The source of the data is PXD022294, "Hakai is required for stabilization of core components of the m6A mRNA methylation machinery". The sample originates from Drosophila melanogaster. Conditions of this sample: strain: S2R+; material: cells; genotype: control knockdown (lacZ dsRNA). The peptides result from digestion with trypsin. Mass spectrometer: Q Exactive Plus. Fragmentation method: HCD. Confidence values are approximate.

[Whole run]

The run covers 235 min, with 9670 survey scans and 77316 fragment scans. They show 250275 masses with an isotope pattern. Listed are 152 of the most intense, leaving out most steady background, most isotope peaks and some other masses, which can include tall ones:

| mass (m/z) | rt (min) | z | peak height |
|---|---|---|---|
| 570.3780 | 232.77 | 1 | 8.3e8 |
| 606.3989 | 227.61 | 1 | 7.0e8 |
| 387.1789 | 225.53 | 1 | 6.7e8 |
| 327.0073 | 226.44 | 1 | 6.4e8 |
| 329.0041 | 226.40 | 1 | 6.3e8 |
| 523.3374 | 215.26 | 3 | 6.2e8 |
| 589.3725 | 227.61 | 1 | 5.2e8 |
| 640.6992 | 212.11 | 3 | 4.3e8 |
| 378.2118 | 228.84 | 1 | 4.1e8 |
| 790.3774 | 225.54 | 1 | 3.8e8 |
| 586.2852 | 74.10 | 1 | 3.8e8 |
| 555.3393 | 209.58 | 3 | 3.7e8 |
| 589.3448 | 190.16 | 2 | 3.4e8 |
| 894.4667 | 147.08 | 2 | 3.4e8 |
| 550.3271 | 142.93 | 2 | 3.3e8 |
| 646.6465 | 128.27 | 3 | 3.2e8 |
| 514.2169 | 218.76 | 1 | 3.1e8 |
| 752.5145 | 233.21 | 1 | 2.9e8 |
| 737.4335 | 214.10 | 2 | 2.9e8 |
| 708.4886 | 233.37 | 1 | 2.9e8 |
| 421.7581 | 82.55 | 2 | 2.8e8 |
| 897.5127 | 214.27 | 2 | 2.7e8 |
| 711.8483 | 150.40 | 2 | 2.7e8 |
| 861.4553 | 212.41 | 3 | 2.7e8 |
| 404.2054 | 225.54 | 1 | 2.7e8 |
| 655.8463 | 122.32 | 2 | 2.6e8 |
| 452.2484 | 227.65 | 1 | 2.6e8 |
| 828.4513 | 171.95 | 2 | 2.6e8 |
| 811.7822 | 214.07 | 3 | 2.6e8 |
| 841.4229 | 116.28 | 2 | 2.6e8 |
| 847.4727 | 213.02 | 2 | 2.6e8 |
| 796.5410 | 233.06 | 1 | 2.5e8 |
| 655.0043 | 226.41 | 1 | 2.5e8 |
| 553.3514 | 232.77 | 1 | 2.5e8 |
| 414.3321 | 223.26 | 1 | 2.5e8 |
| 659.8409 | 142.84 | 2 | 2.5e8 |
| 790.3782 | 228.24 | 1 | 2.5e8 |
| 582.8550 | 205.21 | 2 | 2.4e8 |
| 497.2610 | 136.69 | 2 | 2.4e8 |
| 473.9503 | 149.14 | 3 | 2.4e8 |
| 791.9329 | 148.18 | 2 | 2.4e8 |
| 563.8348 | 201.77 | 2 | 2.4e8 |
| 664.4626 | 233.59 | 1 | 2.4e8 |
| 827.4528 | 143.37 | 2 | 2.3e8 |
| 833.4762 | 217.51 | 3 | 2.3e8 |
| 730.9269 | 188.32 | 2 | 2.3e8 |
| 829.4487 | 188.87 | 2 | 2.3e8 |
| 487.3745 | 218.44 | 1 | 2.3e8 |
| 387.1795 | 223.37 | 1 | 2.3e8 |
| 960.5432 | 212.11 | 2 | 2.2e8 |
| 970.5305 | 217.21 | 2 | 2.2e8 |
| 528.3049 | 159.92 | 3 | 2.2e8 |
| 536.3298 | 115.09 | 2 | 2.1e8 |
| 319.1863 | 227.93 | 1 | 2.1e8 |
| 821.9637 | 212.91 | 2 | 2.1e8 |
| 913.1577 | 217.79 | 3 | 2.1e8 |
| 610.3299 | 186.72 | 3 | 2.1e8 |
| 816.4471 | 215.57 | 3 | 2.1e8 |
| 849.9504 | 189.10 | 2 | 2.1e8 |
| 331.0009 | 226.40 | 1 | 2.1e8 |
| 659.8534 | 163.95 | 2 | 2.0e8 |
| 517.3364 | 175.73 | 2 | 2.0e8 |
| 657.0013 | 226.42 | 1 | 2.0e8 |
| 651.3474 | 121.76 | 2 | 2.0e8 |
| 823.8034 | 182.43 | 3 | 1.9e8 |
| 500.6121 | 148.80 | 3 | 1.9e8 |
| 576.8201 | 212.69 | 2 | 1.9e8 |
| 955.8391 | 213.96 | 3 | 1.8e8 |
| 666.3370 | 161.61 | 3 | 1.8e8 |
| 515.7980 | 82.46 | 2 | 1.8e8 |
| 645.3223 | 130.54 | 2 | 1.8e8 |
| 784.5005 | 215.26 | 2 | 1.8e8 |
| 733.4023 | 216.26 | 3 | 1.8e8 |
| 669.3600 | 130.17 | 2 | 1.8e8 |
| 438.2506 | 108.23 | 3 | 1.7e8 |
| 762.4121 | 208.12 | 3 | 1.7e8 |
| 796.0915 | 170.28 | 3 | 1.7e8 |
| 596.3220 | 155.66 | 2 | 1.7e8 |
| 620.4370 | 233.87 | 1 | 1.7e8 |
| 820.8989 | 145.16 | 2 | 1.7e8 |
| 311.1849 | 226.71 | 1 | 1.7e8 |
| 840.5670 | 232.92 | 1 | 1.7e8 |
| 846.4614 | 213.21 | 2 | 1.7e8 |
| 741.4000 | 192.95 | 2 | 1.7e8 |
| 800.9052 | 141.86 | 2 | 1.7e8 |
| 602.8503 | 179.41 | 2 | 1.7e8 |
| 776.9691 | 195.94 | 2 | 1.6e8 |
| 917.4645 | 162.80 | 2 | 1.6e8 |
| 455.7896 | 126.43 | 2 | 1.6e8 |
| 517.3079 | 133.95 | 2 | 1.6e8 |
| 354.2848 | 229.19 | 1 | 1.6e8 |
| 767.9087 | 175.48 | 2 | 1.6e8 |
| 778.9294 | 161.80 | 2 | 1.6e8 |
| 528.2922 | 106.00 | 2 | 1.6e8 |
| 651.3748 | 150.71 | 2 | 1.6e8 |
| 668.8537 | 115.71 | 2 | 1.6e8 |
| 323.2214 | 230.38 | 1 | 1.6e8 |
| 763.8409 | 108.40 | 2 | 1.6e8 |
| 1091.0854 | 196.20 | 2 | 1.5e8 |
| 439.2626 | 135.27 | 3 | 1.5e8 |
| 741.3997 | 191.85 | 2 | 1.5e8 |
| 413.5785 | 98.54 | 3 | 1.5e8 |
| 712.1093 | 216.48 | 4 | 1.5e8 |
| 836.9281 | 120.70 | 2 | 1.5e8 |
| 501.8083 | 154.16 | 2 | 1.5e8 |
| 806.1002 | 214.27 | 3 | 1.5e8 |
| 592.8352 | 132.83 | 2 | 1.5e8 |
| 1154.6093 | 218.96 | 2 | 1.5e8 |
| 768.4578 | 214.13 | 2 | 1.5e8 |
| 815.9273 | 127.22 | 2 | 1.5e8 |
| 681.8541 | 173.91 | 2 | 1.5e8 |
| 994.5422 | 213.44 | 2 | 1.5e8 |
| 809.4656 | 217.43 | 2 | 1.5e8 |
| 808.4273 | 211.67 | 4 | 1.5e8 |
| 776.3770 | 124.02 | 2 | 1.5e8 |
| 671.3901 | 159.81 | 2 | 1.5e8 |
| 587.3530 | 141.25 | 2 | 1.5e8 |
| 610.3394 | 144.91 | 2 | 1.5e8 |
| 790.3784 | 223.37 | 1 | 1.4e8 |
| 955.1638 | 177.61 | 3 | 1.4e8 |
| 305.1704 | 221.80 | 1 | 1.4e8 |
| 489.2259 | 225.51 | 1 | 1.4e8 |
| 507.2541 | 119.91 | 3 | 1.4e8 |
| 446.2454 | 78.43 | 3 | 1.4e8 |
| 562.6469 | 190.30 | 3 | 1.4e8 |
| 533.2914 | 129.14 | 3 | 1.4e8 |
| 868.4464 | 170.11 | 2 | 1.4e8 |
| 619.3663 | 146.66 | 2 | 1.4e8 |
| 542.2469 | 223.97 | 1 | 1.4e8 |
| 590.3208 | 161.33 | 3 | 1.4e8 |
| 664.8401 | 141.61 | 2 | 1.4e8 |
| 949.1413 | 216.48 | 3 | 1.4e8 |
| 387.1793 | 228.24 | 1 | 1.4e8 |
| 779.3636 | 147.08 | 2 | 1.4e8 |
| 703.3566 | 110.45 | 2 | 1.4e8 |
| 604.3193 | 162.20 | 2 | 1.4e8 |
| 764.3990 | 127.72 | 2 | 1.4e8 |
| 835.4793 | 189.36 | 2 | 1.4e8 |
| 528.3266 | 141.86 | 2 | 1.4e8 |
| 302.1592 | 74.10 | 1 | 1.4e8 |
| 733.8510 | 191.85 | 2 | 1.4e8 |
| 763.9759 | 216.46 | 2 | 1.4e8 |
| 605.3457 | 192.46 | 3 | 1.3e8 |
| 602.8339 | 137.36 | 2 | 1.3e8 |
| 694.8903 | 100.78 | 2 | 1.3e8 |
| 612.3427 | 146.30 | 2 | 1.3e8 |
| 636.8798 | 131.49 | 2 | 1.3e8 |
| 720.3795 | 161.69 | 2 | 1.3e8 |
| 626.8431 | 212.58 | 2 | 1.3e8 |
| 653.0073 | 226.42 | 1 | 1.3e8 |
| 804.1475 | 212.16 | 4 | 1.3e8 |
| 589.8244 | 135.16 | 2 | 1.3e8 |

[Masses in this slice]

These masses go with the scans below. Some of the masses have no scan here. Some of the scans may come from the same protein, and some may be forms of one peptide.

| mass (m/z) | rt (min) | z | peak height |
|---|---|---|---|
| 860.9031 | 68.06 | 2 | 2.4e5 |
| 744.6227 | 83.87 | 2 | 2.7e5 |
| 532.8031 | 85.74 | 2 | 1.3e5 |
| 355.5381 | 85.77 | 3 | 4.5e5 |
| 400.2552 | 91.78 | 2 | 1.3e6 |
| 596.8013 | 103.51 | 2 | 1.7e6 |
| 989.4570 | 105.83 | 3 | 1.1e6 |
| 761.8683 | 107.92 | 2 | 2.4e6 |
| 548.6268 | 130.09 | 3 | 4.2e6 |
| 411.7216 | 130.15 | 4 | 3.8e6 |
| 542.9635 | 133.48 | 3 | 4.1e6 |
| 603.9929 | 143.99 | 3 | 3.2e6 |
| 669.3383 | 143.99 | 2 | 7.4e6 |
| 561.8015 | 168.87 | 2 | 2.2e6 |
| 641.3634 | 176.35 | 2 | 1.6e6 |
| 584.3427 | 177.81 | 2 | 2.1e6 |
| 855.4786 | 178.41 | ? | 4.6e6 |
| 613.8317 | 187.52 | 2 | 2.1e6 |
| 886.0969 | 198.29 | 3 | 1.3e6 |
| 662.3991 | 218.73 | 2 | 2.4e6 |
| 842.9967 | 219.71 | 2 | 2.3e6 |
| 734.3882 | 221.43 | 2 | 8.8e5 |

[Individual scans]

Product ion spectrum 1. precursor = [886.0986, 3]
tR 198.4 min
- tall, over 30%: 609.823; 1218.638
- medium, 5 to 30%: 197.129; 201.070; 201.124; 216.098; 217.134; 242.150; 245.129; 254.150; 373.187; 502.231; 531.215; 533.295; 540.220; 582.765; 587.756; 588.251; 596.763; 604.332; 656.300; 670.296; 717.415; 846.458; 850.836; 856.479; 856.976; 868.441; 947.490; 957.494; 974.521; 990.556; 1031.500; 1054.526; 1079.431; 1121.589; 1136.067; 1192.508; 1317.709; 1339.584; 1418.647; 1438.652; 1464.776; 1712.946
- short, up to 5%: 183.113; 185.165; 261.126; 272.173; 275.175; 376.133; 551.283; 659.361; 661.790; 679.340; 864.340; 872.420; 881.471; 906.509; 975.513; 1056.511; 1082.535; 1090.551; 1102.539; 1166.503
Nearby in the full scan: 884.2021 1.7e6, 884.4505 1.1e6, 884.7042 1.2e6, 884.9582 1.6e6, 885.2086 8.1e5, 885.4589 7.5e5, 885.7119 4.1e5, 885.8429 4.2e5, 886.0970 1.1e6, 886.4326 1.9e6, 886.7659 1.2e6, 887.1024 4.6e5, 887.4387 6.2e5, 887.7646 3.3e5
Fragment matches: y5 (533.295) | y6 (604.332) | y7 (717.415) | y8 (846.458) | y9 (974.521) | y10 (1121.589) | y11 (1218.638) | y11++ (609.823) | y12 (1317.709) | y12++ (659.361) | y13 (1464.776) | b2 (216.098) | b7 (864.340) | b9 (1079.431) | b9++ (540.220) | b10 (1192.508) | b10++ (596.763) | b11 (1339.584) | b11++ (670.296) | b12 (1438.652) | y9-NH3 (957.494) | b9-H2O++ (531.215) | b10-H2O++ (587.756) | b10-NH3++ (588.251) | b11-NH3++ (661.790) | SI-H2O internal (183.113) | VP internal (197.129) | SI internal (201.124) | PF-CO internal (217.134) | QL internal (242.150) | PF internal (245.129) | PFQ internal (373.187) | PFQE internal (502.231)
What it could be: {"SQM(+15.99)EKEDSQLFVPFQELAGESIK": 0.99}

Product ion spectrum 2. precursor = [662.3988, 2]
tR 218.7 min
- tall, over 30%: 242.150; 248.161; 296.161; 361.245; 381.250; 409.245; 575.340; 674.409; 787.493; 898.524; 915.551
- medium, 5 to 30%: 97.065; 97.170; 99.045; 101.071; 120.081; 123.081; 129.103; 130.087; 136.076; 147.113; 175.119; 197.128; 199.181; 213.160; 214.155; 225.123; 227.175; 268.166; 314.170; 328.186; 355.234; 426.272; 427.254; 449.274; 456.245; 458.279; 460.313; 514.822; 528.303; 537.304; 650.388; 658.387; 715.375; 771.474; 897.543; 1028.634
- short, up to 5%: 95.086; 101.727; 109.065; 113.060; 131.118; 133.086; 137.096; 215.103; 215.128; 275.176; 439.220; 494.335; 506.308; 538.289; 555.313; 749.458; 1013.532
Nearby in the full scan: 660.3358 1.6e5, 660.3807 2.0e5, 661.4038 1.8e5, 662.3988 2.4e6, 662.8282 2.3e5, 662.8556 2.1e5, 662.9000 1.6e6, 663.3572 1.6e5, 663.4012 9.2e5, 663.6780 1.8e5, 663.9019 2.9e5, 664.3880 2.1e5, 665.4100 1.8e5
Fragment matches: y1 (147.113) | y2 (248.161) | y3 (361.245) | y4 (460.313) | y5 (575.340) | y6 (674.409) | y7 (787.493) | y8 (915.551) | y8++ (458.279) | y9 (1028.634) | y9++ (514.822) | b3 (296.161) | b4 (409.245) | b5 (537.304) | b6 (650.388) | b7 (749.458) | y1-H2O (129.103) | y1-NH3 (130.087) | y8-H2O (897.543) | y8-NH3 (898.524) | y8-H2O++ (449.274) | y9-NH3++ (506.308) | a3 (268.166) | a4 (381.250) | II-CO internal (199.181) | LV internal (213.160) | IQ-CO internal (214.155) | VD internal (215.103) | II internal (227.175) | IQ internal (242.150) | VDV internal (314.170) | LVD internal (328.186) | IIQ internal (355.234) | AIIQ internal (426.272) | LVDV internal (427.254) | QLVD internal (456.245) | immonium Q (101.071)
What it could be: {"(-17.03)-QAIIQLVDVLTK": 0.99}

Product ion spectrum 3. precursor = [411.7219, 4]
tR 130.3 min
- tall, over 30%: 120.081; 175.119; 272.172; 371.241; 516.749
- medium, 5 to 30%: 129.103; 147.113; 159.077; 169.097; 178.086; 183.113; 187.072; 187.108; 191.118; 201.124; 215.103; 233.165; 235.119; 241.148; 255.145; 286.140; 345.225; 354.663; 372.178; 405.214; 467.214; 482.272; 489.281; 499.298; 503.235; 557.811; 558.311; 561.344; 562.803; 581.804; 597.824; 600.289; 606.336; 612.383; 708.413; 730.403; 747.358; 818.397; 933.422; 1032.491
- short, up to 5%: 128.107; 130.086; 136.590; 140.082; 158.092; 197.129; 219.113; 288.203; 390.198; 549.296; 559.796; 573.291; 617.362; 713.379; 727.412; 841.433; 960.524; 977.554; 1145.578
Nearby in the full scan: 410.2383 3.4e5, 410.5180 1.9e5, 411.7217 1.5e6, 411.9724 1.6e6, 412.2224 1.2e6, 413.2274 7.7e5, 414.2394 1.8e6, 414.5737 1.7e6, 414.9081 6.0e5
Fragment matches: y1 (175.119) | y2 (272.172) | y2++ (136.590) | y3 (371.241) | y4 (499.298) | y5 (612.383) | y6 (727.412) | y8 (977.554) | y8++ (489.281) | y9++ (557.811) | y10++ (606.336) | b2 (215.103) | b3 (286.140) | b9 (1032.491) | b9++ (516.749) | b10 (1145.578) | b10++ (573.291) | y1-NH3 (158.092) | y2-NH3 (255.145) | y4-NH3 (482.272) | y8-NH3 (960.524) | y9-NH3++ (549.296) | y10-NH3++ (597.824) | a2 (187.108) | DA-CO internal (159.077) | DA internal (187.072) | AF-CO internal (191.118) | VP internal (197.129) | AF internal (219.113) | PH internal (235.119) | PHH internal (372.178) | HHLD internal (503.235) | PHHLD internal (600.289) | PHHLDL internal (713.379) | immonium F (120.081) | y9++ isotope (558.311)
What it could be: {"VDAFPHHLDLQVPR": 0.99}

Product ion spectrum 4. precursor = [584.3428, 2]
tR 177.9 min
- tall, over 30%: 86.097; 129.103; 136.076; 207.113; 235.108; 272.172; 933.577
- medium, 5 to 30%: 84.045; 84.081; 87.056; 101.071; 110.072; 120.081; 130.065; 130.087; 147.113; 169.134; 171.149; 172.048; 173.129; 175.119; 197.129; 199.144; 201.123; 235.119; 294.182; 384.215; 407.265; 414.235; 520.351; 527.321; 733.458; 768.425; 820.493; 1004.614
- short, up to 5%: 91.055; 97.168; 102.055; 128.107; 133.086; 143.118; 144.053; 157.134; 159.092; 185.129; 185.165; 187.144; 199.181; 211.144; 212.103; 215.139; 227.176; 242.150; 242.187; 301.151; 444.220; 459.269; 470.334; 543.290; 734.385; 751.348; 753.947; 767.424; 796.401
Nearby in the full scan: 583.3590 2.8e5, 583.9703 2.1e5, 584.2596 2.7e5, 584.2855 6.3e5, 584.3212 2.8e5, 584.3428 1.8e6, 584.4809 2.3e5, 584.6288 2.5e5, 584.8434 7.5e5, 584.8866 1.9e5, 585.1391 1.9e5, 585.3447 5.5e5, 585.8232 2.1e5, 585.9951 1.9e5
Fragment matches: y1 (147.113) | y2 (294.182) | y3 (407.265) | y4 (520.351) | y6 (733.458) | y7 (820.493) | y8 (933.577) | y9 (1004.614) | b2 (235.108) | y1-H2O (129.103) | y1-NH3 (130.087) | a2 (207.113) | AL-CO internal (157.134) | LS-CO internal (173.129) | AL internal (185.129) | IL-CO internal (199.181) | LS internal (201.123) | IL internal (227.176) | SNV internal (301.151) | LSNV internal (414.235) | immonium K-NH3 (84.081) | immonium L/I (86.097) | immonium N (87.056) | immonium F (120.081) | immonium Y (136.076)
What it could be: {"YALSNVILFK": 0.99}

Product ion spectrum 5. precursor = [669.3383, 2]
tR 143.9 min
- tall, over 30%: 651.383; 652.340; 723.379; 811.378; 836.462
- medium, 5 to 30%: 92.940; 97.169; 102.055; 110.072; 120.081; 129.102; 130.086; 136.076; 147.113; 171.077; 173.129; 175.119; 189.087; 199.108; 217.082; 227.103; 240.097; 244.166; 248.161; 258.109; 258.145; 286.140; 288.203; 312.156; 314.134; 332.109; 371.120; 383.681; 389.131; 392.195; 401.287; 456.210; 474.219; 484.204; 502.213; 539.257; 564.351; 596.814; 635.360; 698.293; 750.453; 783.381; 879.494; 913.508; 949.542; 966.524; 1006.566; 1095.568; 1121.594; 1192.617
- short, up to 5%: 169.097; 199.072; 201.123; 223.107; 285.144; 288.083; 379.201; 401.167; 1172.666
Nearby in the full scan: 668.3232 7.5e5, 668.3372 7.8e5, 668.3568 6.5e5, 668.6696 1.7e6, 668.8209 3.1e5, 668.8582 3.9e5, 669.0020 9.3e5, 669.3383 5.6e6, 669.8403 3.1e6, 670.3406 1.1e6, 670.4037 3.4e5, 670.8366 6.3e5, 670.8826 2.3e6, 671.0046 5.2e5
Fragment matches: y1 (175.119) | y4 (539.257) | y5 (652.340) | y6 (723.379) | y7 (836.462) | y8 (949.542) | y9 (1006.566) | y10 (1121.594) | b2 (217.082) | b3 (332.109) | b4 (389.131) | b5 (502.213) | b2-H2O (199.072) | b4-H2O (371.120) | b5-H2O (484.204) | a2 (189.087) | a5 (474.219) | LS-CO internal (173.129) | LS internal (201.123) | DGI internal (286.140) | DDG internal (288.083) | DDGI internal (401.167) | immonium Y (136.076)
What it could be: {"TDDGILALSNYR": 0.99}

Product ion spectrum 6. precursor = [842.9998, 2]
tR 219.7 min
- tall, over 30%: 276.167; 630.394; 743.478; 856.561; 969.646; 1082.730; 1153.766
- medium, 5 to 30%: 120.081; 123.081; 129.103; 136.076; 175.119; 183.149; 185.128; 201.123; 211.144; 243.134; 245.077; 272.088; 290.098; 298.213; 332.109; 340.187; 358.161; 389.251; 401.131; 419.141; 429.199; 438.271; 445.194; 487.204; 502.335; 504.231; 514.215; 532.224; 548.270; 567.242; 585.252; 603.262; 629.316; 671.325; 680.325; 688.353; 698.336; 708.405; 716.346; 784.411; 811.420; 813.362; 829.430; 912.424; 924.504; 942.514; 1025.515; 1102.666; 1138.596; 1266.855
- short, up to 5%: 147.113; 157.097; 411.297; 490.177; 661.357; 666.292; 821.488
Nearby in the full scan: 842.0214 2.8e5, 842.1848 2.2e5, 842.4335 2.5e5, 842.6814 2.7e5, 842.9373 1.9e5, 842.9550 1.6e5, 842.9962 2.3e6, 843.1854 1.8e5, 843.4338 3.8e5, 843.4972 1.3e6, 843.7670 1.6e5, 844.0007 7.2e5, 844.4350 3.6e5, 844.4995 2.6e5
Fragment matches: y1 (175.119) | y2 (276.167) | y3 (389.251) | y4 (502.335) | y5 (630.394) | y6 (743.478) | y7 (856.561) | y8 (969.646) | y9 (1082.730) | y10 (1153.766) | y11 (1266.855) | b3 (290.098) | b4 (419.141) | b5 (532.224) | b6 (603.262) | b7 (716.346) | b8 (829.430) | b9 (942.514) | b3-H2O (272.088) | b4-H2O (401.131) | b5-H2O (514.215) | b6-H2O (585.252) | b7-H2O (698.336) | b8-H2O (811.420) | b9-H2O (924.504) | a5 (504.231) | a7 (688.353) | LA internal (185.128) | EL internal (243.134) | DE internal (245.077) | LAL internal (298.213) | SDE internal (332.109) | DEL internal (358.161) | LALL internal (411.297) | DELA internal (429.199) | SDEL internal (445.194)
What it could be: {"SSDELALLLIQLLTR": 0.99}

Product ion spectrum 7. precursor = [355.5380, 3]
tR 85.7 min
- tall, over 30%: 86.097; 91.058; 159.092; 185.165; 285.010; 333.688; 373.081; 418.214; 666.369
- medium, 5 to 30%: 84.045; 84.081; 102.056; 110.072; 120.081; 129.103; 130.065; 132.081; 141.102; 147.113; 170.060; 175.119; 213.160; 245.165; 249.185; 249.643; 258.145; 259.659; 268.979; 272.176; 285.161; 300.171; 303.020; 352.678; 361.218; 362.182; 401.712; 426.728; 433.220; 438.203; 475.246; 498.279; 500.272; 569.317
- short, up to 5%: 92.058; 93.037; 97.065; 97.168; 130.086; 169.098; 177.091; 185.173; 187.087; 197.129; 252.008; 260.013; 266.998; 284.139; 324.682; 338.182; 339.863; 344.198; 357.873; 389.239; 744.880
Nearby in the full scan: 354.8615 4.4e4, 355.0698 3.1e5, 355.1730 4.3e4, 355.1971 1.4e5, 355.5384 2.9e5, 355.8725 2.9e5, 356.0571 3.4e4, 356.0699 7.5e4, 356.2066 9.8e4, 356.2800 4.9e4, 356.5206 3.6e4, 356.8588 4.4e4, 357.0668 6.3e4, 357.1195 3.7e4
Fragment matches: y1 (175.119) | y3 (361.218) | y4 (498.279) | y4++ (249.643) | y5 (569.317) | y5++ (285.161) | y6 (666.369) | y6++ (333.688) | y7++ (426.728) | b2 (213.160) | y6-H2O++ (324.682) | y7-NH3++ (418.214) | a2 (185.165) | PA-CO internal (141.102) | PA internal (169.098) | LW-CO internal (272.176) | WP internal (284.139) | LW internal (300.171) | immonium L/I (86.097) | immonium H (110.072) | immonium W (159.092)
What it could be: {"VLWPAHSVR": 0.99}

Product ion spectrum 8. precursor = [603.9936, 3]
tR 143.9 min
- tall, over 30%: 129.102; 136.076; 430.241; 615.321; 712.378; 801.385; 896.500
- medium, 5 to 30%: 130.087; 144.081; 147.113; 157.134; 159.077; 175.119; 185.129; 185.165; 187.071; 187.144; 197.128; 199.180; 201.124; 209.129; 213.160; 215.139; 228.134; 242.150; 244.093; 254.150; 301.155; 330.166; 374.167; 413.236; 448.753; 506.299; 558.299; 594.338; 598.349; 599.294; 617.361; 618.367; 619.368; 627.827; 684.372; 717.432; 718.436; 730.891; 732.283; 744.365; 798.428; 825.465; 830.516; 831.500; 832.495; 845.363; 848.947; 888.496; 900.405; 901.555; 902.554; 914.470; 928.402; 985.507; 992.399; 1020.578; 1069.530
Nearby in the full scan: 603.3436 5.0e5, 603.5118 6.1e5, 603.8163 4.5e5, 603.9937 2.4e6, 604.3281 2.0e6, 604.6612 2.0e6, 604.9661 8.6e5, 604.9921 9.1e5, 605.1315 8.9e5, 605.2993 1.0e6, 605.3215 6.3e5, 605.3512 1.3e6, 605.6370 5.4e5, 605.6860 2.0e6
Fragment matches: y1 (175.119) | y4 (430.241) | y5 (558.299) | y6 (615.321) | y7 (744.365) | y8 (801.385) | y9 (914.470) | y10 (985.507) | b5 (599.294) | b6 (712.378) | b7 (825.465) | b7++ (413.236) | b8 (896.500) | b8++ (448.753) | LA-CO internal (157.134) | TG internal (159.077) | LA internal (185.129) | GE internal (187.071) | QL internal (242.150) | GEG internal (244.093)
What it could be: {"VHSFQLLALGEGQPTGR": 0.99}

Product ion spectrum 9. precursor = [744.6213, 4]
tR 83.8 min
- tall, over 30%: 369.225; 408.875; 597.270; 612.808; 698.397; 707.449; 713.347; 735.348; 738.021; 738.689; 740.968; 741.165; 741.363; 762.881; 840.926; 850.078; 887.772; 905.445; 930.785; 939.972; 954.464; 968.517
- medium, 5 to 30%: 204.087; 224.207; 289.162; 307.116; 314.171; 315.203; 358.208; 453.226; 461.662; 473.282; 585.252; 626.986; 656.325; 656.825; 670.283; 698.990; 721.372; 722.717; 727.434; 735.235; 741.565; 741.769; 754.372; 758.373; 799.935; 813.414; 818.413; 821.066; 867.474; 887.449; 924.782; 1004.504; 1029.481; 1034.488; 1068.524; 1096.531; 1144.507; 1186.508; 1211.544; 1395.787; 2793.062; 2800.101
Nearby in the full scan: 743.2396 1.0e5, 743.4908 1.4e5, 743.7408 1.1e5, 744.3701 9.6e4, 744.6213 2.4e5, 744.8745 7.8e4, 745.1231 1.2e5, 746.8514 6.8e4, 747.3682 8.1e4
Fragment matches: y11++ (612.808) | y11+++ (408.875) | y12++ (656.325) | y13++ (713.347) | y14++ (762.881) | y16++ (840.926) | y18++ (939.972) | y18+++ (626.986) | y19++ (1004.504) | y20++ (1068.524) | y21+++ (758.373) | y23+++ (821.066) | y24+++ (850.078) | y25+++ (887.772) | y26+++ (930.785) | y27+++ (954.464) | b3 (314.171) | b10 (1096.531) | y14-NH3++ (754.372) | y12++ isotope (656.825)
What it could be: {"IAELSSTHQEPTGVVNSPSGDSQQPRPR at M+1": 0.98}

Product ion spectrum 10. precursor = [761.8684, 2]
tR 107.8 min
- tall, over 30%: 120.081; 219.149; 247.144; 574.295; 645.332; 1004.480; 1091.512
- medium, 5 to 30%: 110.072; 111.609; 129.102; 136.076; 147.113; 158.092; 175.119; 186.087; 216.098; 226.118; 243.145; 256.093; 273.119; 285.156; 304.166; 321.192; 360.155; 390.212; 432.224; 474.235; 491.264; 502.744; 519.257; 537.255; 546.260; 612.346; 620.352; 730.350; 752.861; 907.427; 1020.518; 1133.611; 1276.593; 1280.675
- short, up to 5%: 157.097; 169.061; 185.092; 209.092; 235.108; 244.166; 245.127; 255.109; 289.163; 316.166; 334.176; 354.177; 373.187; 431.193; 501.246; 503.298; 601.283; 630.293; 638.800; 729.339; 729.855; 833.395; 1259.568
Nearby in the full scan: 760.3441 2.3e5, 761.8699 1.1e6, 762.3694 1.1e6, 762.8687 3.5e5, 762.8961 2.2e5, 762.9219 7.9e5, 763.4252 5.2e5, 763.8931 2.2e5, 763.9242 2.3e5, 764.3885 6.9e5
Fragment matches: y1 (175.119) | y3 (289.163) | y4 (390.212) | y6 (574.295) | y7 (645.332) | y9 (907.427) | y10 (1004.480) | y10++ (502.744) | y11 (1091.512) | y11++ (546.260) | y13 (1276.593) | y13++ (638.800) | b2 (247.144) | b3 (304.166) | b4 (432.224) | b5 (519.257) | y1-NH3 (158.092) | y4-NH3 (373.187) | y11-H2O++ (537.255) | y12-H2O++ (601.283) | y13-NH3 (1259.568) | b5-H2O (501.246) | a2 (219.149) | a5 (491.264) | parent-H2O++ (752.861) | VG-CO internal (129.102) | VG internal (157.097) | SP internal (185.092) | GQ internal (186.087) | QS internal (216.098) | PF internal (245.127) | GQS-H2O internal (255.109) | GQS internal (273.119) | VGQ internal (285.156) | PFD internal (360.155) | PFDA internal (431.193) | immonium F (120.081)
What it could be: {"FVGQSPFDAPSTGGR": 0.99}

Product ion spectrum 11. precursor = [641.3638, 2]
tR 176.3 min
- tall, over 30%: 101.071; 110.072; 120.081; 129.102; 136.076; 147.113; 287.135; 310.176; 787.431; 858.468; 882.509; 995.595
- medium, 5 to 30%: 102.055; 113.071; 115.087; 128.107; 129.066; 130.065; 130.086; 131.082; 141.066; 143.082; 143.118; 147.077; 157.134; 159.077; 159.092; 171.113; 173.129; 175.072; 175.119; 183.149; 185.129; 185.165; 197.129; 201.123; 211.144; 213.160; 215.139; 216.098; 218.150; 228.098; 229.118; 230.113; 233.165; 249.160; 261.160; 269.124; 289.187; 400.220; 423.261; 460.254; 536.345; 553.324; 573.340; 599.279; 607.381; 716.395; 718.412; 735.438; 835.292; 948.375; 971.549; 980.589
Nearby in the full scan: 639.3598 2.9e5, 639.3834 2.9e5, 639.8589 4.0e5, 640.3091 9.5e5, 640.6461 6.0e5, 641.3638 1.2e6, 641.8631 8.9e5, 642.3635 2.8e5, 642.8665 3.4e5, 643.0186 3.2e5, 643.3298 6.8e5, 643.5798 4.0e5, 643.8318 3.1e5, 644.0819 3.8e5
Fragment matches: y1 (147.113) | y2 (310.176) | y3 (423.261) | y4 (536.345) | y5 (607.381) | y6 (735.438) | y7 (882.509) | y8 (995.595) | b2 (159.077) | b3 (287.135) | b4 (400.220) | y1-H2O (129.102) | y1-NH3 (130.086) | y6-NH3 (718.412) | b2-H2O (141.066) | b3-H2O (269.124) | a2 (131.082) | LFQA internal (460.254) | immonium Q (101.071) | immonium F (120.081) | immonium Y (136.076)
What it could be: {"ASQLFQALLYK": 0.99}

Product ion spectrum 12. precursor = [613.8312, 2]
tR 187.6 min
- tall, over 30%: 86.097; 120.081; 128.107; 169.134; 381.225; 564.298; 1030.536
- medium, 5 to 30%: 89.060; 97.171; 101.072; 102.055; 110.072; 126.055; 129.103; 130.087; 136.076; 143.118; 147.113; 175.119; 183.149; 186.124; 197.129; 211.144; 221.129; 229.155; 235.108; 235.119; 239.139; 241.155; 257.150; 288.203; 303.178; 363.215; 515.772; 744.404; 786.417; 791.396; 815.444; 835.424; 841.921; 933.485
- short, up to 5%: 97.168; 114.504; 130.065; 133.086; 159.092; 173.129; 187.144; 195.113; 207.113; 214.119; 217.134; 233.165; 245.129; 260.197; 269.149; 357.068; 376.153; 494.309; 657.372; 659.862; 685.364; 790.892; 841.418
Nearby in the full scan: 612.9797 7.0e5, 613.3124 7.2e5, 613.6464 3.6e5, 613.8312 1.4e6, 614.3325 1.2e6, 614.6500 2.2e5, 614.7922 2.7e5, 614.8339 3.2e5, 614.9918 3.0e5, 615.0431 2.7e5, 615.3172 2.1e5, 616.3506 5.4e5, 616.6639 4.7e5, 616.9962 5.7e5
Fragment matches: y1 (175.119) | y2 (288.203) | y5 (685.364) | y6 (786.417) | y7 (933.485) | y8 (1030.536) | y8++ (515.772) | y9++ (564.298) | b2 (197.129) | a2 (169.134) | PP internal (195.113) | PF-CO internal (217.134) | PF internal (245.129) | immonium L/I (86.097) | immonium F (120.081) | immonium Y (136.076)
What it could be: {"VPPFTSYFLR": 0.99}

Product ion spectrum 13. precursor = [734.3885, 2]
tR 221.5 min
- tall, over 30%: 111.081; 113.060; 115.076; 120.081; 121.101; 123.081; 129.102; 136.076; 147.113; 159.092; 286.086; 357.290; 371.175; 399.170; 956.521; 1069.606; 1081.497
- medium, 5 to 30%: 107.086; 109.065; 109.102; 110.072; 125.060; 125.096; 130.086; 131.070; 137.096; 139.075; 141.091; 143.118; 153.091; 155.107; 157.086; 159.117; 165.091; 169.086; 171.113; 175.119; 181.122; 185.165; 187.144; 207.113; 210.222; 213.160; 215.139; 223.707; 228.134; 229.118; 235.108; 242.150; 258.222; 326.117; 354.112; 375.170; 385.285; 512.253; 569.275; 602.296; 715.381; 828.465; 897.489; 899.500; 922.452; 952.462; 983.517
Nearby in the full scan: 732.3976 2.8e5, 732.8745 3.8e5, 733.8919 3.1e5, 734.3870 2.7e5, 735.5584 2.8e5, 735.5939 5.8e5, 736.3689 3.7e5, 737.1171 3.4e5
Fragment matches: y1 (147.113) | y2 (375.170) | y4 (602.296) | y5 (715.381) | y6 (828.465) | y7 (899.500) | y8 (956.521) | y9 (1069.606) | b2 (286.086) | b3 (399.170) | b4 (512.253) | b5 (569.275) | y1-H2O (129.102) | y1-NH3 (130.086) | a3 (371.175) | LGA internal (242.150)
What it could be: {"C(+125.05)GLLGALLNLC(+125.05)K": 0.99}

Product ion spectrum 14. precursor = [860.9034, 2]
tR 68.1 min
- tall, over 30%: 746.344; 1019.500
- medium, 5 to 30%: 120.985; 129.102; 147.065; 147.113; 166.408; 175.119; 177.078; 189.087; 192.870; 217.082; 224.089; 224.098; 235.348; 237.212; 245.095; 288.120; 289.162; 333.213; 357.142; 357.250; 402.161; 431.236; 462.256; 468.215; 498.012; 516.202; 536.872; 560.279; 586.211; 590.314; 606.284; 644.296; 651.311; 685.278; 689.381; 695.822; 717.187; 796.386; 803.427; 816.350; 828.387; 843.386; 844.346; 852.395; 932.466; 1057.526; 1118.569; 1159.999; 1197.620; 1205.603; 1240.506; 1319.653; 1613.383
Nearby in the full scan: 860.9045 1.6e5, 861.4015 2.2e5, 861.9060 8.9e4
Fragment matches: y1 (147.113) | y3 (333.213) | y4 (462.256) | y5 (590.314) | y6 (689.381) | y7 (803.427) | y8 (932.466) | y9 (1019.500) | y10 (1118.569) | y11 (1205.603) | y12 (1319.653) | b2 (217.082) | b3 (288.120) | b4 (402.161) | b5 (516.202) | y1-H2O (129.102) | b6-NH3 (586.211) | b7-NH3 (685.278) | a2 (189.087) | parent-NH3++ (852.395)
What it could be: {"SEANNSVSENVQESVK": 0.99}

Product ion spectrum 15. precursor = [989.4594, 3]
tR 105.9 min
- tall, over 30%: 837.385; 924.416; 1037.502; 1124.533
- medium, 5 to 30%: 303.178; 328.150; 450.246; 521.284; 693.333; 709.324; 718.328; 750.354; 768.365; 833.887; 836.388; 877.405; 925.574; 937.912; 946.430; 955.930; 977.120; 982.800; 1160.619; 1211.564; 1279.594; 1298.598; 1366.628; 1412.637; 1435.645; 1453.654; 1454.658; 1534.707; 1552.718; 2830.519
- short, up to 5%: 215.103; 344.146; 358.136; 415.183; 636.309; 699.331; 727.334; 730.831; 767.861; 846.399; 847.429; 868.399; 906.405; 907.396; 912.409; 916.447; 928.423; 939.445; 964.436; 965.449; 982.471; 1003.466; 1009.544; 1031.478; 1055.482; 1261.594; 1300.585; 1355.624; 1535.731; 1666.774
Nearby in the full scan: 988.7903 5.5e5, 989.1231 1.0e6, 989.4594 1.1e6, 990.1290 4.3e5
Fragment matches: y2 (303.178) | y3 (450.246) | y4 (521.284) | y5 (636.309) | y6 (693.333) | y7 (750.354) | y8 (837.385) | y9 (924.416) | y10 (1037.502) | y11 (1124.533) | y12 (1211.564) | y13 (1298.598) | y14 (1412.637) | b2 (215.103) | b3 (344.146) | b4 (415.183) | b7 (699.331) | b8 (836.388) | b13 (1279.594) | b14 (1366.628) | b15 (1453.654) | b15++ (727.334) | b16 (1552.718) | b17 (1666.774) | b17++ (833.887) | b18++ (877.405) | b20++ (964.436) | y9-H2O (906.405) | y9-NH3 (907.396) | b15-H2O (1435.645) | b15-H2O++ (718.328) | b16-H2O (1534.707) | b16-H2O++ (767.861) | b18-H2O++ (868.399) | b19-NH3++ (912.409) | b20-NH3++ (955.930) | b22-H2O++ (1055.482) | b16-H2O++ isotope (768.365) | b15 isotope (1454.658)
What it could be: {"VDEAGNLHPTSSASSVNSSSISSGGDAFQR at M+2": 0.99}

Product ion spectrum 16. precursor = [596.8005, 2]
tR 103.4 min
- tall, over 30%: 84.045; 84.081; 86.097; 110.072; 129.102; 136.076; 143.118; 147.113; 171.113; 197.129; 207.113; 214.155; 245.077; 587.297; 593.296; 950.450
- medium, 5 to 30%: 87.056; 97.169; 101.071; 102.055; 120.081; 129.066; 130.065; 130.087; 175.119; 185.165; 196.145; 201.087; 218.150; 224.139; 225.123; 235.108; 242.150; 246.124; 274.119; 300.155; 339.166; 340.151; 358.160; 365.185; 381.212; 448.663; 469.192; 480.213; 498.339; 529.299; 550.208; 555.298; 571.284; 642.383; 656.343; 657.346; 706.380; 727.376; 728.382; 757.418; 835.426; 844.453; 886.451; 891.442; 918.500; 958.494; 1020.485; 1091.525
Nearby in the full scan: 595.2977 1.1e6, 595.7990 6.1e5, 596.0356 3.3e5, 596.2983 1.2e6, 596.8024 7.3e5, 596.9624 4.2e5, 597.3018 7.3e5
Fragment matches: y1 (147.113) | y2 (218.150) | y3 (365.185) | y4 (480.213) | y5 (593.296) | y6 (706.380) | y7 (835.426) | y8 (950.450) | b2 (242.150) | y1-H2O (129.102) | y1-NH3 (130.087) | y5-CH4SO (529.299) | y6-CH4SO (642.383) | y8-CH4SO (886.451) | b2-H2O (224.139) | b2-NH3 (225.123) | b3-H2O (339.166) | b3-NH3 (340.151) | b4-NH3 (469.192) | a1 (101.071) | a2 (214.155) | parent-H2O++ (587.297) | IDE internal (358.160) | immonium E-H2O (84.045) | immonium K-NH3 (84.081) | immonium L/I (86.097) | immonium E (102.055)
What it could be: {"QIDEIIDM(+15.99)AK at M+1": 0.90}
Probably mixed in: VAEYAFQYAK/2 at m/z 595.30, with b2 (171.113) | b3 (300.155) | y3 (381.212) | y5 (656.343) | y6 (727.376)

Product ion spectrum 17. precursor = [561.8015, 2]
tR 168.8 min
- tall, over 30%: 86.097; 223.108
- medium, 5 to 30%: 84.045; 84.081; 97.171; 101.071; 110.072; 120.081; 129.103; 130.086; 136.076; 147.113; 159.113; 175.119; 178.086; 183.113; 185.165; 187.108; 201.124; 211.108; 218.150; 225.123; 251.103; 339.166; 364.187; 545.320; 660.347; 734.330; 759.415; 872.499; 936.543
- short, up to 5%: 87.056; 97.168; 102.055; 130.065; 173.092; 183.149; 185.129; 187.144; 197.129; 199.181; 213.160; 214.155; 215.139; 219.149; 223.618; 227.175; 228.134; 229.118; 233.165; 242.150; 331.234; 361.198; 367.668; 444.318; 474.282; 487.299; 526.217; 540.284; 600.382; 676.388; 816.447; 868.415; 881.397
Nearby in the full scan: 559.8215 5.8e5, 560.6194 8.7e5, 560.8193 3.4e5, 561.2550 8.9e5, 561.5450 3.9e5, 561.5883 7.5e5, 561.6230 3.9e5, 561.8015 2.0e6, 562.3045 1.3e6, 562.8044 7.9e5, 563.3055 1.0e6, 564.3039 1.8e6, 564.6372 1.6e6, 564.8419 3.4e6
Fragment matches: y1 (175.119) | y2 (361.198) | y3 (474.282) | y4 (545.320) | y5 (660.347) | y6 (759.415) | y7 (872.499) | b2 (251.103) | b3 (364.187) | a2 (223.108) | AL internal (185.129) | IV-CO internal (185.165) | IV internal (213.160) | immonium L/I (86.097) | immonium Y (136.076)
What it could be: {"SYIVDALWR": 0.99}

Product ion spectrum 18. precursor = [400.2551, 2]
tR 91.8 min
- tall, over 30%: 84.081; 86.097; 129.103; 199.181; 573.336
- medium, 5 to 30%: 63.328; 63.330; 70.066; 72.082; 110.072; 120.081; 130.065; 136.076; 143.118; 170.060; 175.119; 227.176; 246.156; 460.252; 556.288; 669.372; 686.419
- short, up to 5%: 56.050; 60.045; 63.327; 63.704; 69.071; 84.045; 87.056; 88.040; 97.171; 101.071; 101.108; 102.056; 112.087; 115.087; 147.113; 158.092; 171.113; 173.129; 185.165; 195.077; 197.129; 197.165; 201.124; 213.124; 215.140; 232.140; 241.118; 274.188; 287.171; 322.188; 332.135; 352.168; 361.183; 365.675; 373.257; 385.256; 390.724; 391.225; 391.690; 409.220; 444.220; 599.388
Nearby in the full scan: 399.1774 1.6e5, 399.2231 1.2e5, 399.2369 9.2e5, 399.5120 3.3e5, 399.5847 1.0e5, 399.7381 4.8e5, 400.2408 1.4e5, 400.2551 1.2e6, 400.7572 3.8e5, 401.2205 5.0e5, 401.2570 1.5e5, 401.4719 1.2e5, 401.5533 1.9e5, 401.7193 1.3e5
Fragment matches: y1 (175.119) | y2 (246.156) | y3 (361.183) | y4 (460.252) | y5 (573.336) | y5++ (287.171) | y6 (686.419) | b2 (227.176) | y1-NH3 (158.092) | a2 (199.181) | immonium V (72.082) | immonium L/I (86.097) | immonium D (88.040) | immonium R-NH3 (112.087)
What it could be: {"ILIVDAR": 0.99}

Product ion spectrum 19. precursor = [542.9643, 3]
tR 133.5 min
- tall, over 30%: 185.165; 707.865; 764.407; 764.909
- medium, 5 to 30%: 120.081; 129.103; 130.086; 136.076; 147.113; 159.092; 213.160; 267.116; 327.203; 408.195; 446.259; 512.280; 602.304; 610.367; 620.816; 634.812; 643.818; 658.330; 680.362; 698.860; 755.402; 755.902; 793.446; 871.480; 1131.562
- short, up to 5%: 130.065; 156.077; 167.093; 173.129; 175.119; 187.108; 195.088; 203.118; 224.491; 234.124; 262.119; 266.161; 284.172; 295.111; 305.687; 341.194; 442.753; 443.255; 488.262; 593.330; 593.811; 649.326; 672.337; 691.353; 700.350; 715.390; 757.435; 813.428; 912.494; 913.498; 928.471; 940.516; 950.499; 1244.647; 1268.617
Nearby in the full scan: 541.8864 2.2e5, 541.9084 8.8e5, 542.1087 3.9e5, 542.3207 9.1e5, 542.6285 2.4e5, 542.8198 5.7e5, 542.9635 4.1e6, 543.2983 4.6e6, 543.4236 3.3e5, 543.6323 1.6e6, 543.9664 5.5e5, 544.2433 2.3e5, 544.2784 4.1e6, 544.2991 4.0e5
Fragment matches: y1 (147.113) | y2 (284.172) | y3 (341.194) | y4 (488.262) | y5 (602.304) | y6 (715.390) | y9++ (593.811) | y10++ (658.330) | y11++ (707.865) | y12++ (764.407) | b2 (213.160) | b7 (912.494) | y1-H2O (129.103) | y1-NH3 (130.086) | y2-H2O (266.161) | y10-H2O++ (649.326) | y11-H2O++ (698.860) | y12-H2O++ (755.402) | y12-NH3++ (755.902) | a2 (185.165) | GH-CO internal (167.093) | GH internal (195.088) | NF-CO internal (234.124) | NF internal (262.119) | immonium F (120.081) | immonium W (159.092) | y12++ isotope (764.909)
What it could be: {"VLVEREWLNFGHK": 0.99}

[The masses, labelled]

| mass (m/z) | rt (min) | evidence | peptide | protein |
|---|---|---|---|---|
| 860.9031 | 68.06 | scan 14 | SEANNSVSENVQESVK | Lateral signaling target protein 2 homolog (Q7YU03) |
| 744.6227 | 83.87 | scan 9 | IAELSSTHQEPTGVVNSPSGDSQQPRPR at M+1 | mv |
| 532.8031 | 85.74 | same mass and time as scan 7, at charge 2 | VLWPAHSVR | Lateral signaling target protein 2 homolog (Q7YU03) |
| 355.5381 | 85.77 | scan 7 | VLWPAHSVR | Lateral signaling target protein 2 homolog (Q7YU03) |
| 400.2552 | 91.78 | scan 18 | ILIVDAR | Lateral signaling target protein 2 homolog (Q7YU03) |
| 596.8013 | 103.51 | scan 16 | QIDEIIDM(+15.99)AK at M+1 | didum |
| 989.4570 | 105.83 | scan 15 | VDEAGNLHPTSSASSVNSSSISSGGDAFQR at M+2 | mv |
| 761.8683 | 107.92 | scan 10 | FVGQSPFDAPSTGGR | Lateral signaling target protein 2 homolog (Q7YU03) |
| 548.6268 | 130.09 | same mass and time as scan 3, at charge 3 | VDAFPHHLDLQVPR | Lateral signaling target protein 2 homolog (Q7YU03) |
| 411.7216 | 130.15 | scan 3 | VDAFPHHLDLQVPR | Lateral signaling target protein 2 homolog (Q7YU03) |
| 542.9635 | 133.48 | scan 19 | VLVEREWLNFGHK | Lateral signaling target protein 2 homolog (Q7YU03) |
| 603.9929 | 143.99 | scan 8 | VHSFQLLALGEGQPTGR | mv |
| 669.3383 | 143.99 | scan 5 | TDDGILALSNYR | Lateral signaling target protein 2 homolog (Q7YU03) |
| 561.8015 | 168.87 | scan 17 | SYIVDALWR | mv |
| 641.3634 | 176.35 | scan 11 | ASQLFQALLYK | mv |
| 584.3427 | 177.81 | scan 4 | YALSNVILFK | mv |
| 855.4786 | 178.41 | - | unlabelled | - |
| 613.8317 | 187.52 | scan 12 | VPPFTSYFLR | mv |
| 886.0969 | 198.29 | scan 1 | SQM(+15.99)EKEDSQLFVPFQELAGESIK | Lateral signaling target protein 2 homolog (Q7YU03) |
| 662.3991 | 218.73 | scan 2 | (-17.03)-QAIIQLVDVLTK | mv |
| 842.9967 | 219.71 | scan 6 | SSDELALLLIQLLTR | mv |
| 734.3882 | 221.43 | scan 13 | C(+125.05)GLLGALLNLC(+125.05)K | mv |

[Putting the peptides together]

- Scans 1, 3, 5, 7, 10, 14, 18 and 19: 8 peptides of Lateral signaling target protein 2 homolog (Dmel\CG3632, Q7YU03). These scans cover residues 31-53, 58-69, 379-385, 510-522, 624-632, 718-733, 937-950 and 999-1013 of its 1250 residues.
- Scans 2, 4, 6, 8, 9, 11, 12, 13, 15 and 17: 10 peptides of Lysosomal-trafficking regulator (mv, Q9W060). These scans cover residues 235-249, 705-715, 1061-1088, 1583-1599, 1618-1627, 1895-1906, 2177-2188, 2464-2472, 2909-2918 and 3263-3292 of its 3535 residues.